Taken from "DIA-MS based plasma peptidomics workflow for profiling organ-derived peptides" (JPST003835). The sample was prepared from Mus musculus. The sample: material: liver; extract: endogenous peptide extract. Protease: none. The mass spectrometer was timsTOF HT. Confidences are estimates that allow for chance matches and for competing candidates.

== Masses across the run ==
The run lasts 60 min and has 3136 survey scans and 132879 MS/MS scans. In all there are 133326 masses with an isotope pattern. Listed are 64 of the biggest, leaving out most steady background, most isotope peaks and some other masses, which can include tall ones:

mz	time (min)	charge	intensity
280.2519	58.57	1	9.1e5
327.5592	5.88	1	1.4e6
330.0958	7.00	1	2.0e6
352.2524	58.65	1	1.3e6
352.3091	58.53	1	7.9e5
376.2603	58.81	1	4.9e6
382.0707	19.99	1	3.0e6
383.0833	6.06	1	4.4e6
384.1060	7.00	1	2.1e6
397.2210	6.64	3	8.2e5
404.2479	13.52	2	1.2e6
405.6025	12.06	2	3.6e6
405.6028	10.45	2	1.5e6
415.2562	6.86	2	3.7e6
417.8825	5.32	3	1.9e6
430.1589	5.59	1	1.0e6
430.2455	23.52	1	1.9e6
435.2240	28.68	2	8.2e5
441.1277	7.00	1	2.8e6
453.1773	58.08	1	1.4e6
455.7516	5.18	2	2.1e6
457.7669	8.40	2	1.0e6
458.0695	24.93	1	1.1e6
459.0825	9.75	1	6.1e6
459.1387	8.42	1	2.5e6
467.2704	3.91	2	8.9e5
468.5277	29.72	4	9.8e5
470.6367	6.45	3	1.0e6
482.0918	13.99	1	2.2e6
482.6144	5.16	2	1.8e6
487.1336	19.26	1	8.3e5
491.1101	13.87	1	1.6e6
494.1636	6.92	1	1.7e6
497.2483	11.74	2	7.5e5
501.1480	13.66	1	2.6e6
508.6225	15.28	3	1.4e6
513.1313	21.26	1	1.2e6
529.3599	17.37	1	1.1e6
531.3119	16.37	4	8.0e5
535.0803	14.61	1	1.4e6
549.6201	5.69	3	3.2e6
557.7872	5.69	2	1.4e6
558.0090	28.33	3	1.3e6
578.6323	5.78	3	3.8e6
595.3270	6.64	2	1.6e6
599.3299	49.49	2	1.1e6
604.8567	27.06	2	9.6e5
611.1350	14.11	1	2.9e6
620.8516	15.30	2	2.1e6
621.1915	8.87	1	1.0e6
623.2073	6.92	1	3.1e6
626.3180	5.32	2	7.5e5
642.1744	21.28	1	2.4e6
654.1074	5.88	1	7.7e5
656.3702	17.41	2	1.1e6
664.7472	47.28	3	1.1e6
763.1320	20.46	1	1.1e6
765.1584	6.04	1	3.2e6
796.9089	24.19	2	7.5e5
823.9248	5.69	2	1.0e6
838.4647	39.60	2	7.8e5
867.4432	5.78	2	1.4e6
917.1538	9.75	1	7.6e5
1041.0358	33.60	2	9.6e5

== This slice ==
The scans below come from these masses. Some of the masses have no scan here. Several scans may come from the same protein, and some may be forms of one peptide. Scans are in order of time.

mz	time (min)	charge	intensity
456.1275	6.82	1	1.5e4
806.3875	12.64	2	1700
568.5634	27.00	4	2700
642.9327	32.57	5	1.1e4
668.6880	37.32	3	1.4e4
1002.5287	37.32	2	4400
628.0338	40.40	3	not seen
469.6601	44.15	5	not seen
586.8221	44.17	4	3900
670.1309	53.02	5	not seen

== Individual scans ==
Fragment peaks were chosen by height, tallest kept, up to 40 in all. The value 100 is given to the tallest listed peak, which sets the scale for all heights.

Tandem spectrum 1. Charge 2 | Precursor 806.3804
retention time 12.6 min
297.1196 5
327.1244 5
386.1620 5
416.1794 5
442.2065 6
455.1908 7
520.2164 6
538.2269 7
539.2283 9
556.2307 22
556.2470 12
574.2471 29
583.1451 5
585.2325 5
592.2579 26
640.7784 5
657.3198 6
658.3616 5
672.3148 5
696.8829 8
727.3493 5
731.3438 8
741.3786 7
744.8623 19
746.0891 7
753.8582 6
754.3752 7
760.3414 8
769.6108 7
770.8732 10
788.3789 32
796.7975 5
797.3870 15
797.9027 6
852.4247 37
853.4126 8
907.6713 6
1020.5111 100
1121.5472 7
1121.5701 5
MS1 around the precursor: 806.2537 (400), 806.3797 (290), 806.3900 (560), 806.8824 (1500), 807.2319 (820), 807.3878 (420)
Putative peptide: ASGSTSTPAPSRTASFS
Match probability: 0.90
Matched peaks: b5-H2O (386.1620) | b7-H2O (574.2471) | b7 (592.2579) | y15^2+ (727.3493) | b16-H2O^2+ (744.8623) | b16^2+ (753.8582) | b9 (760.3414) | y16^2+ (770.8732) | p-H2O^2+ (797.3870) | y8 (852.4247) | y10 (1020.5111) | y11 (1121.5472)

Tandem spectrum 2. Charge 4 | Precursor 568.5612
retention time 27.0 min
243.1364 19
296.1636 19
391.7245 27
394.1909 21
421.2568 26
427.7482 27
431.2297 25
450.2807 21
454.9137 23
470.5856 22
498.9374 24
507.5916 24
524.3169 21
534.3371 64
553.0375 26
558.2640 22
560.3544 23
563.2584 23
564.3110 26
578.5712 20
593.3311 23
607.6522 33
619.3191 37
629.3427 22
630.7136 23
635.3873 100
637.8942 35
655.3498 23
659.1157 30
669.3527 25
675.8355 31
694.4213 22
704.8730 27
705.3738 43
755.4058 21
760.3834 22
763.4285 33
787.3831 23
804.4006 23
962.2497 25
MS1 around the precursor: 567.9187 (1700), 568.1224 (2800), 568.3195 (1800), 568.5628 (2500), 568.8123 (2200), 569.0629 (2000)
Putative peptide: AIRDYQGPLKEHEVTIFVR
Match probability: 0.90
Matched peaks: b7-NH3^2+ (394.1909) | y3 (421.2568) | y4 (534.3371) | RDYQ internal (563.2584) | p-NH3^4+ (564.3110) | b5 (619.3191) | y10^2+ (629.3427) | y5 (635.3873) | b12^2+ (704.8730) | b12^2+ iso1 (705.3738) | b13-H2O^2+ (760.3834) | b7-NH3 (787.3831) | b7 (804.4006)

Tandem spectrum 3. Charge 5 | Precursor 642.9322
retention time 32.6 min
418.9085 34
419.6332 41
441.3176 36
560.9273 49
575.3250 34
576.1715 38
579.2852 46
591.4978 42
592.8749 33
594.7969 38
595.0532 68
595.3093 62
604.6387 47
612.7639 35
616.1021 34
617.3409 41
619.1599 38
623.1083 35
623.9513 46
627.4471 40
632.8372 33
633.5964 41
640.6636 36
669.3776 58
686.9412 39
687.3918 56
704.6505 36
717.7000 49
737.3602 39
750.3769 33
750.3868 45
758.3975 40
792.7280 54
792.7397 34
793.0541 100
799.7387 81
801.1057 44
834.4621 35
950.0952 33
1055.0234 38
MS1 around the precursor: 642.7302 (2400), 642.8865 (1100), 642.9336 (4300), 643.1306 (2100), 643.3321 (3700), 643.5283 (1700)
Putative peptide: no peptide assigned

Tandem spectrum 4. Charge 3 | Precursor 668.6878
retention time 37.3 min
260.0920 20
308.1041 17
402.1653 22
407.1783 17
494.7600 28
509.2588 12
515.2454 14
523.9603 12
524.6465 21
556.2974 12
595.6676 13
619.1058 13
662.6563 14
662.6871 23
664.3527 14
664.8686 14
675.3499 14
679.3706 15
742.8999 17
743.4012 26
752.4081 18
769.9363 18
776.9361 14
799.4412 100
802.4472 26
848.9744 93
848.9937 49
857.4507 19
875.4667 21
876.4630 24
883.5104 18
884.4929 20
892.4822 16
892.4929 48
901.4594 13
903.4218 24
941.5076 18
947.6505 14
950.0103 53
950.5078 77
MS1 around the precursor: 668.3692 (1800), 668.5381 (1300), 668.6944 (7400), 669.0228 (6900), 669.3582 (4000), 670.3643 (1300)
Putative peptide: GTNEIMKELIARQIVSDS
Match probability: 0.99
Matched peaks: y3 (308.1041) | b4 (402.1653) | y4 (407.1783) | b5 (515.2454) | b10-H2O^2+ (556.2974) | p-H2O^3+ (662.6871) | b13^2+ (742.8999) | b13^2+ iso1 (743.4012) | b14^2+ (799.4412) | b15^2+ (848.9744) | y8-H2O (857.4507) | y8 (875.4667) | b16^2+ (892.4929) | b8 (903.4218) | b17-NH3^2+ (941.5076) | b17^2+ (950.0103) | b17^2+ iso1 (950.5078)

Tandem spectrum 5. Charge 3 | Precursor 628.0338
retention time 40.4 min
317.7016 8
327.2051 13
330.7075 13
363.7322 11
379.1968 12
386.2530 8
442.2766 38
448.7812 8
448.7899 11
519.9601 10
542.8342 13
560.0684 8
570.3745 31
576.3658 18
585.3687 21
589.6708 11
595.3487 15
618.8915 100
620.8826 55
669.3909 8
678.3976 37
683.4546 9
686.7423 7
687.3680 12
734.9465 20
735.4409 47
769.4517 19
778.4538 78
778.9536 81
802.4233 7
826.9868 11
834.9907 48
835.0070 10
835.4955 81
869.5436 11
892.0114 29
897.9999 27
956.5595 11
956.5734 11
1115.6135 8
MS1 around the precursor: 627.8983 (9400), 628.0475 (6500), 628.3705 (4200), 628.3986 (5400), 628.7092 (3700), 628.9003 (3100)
Putative peptide: VNLSLDGVKSWLKPRLG
Match probability: 0.99
Matched peaks: b3 (327.2051) | y4 (442.2766) | y9^2+ (542.8342) | y5 (570.3745) | y11^2+ (620.8826) | y12-H2O^2+ (669.3909) | y12^2+ (678.3976) | y6 (683.4546) | y13^2+ (734.9465) | b14^2+ (769.4517) | y14^2+ (778.4538) | y14^2+ iso1 (778.9536) | y15^2+ (834.9907) | y15^2+ iso1 (835.4955) | y7 (869.5436) | y16^2+ (892.0114) | y8 (956.5734)

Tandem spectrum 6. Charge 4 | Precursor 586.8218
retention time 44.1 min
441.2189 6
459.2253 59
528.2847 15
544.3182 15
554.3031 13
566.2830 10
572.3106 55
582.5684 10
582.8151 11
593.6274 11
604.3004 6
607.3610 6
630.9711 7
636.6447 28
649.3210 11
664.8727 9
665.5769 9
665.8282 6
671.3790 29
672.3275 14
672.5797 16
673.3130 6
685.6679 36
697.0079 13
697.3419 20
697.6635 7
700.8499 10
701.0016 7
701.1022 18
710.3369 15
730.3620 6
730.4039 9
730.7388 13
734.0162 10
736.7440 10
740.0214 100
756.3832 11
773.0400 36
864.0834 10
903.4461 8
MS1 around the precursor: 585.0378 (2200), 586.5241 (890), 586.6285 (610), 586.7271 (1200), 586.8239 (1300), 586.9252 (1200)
Putative peptide: HARVYEFLDKLDVVRSFLH
Match probability: 0.90
Matched peaks: b9^2+ (566.2830) | p-NH3^4+ (582.5684) | p-NH3^4+ iso1 (582.8151) | y10^2+ (607.3610) | y11^2+ (664.8727) | b18^3+ (730.4039) | b18^3+ iso1 (730.7388) | b6 (756.3832) | b7 (903.4461)

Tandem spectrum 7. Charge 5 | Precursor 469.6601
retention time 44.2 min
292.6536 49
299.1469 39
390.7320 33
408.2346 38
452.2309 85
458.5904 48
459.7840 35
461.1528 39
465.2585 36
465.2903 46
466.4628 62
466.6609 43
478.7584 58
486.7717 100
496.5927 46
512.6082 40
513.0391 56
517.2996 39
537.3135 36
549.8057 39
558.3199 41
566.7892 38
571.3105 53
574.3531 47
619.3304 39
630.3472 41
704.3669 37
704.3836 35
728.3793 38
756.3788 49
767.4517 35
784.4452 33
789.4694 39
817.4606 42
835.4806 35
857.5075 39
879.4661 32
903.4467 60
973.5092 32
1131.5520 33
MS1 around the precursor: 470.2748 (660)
Putative peptide: HARVYEFLDKLDVVRSFLH
Match probability: 0.90
Matched peaks: b7^2+ (452.2309) | y8^2+ (486.7717) | b12^3+ (496.5927) | a6 (728.3793) | b6 (756.3788) | y7 (857.5075) | b7 (903.4467) | b9 (1131.5520)

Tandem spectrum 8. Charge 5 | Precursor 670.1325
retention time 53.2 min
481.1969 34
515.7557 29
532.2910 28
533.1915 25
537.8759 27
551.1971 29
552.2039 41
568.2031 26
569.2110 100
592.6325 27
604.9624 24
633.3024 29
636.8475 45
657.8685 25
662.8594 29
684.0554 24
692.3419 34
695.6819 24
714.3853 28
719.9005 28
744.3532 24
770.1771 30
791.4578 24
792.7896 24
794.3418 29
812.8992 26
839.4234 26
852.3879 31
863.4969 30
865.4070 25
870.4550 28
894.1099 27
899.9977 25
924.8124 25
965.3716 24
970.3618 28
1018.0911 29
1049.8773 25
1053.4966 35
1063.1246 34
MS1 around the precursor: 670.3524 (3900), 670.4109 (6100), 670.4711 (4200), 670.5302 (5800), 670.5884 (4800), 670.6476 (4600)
Putative peptide: unassigned

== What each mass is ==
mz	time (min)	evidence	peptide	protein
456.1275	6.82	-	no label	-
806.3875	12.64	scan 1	ASGSTSTPAPSRTASFS	Acly
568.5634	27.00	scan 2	AIRDYQGPLKEHEVTIFVR	Acly
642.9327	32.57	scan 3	no label	-
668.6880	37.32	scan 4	GTNEIMKELIARQIVSDS	Acadl
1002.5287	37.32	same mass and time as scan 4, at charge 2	GTNEIMKELIARQIVSDS	Acadl
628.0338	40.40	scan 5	VNLSLDGVKSWLKPRLG	Acly
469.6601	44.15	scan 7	HARVYEFLDKLDVVRSFLH	Psmd3
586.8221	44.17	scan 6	HARVYEFLDKLDVVRSFLH	Psmd3
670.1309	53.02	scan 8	no label	-

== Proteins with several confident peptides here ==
- Scans 1, 2 and 5: 3 peptides of ATP-citrate synthase (Acly, Q91V92). These scans cover residues 74-90, 360-378 and 441-457 of its 1091 residues.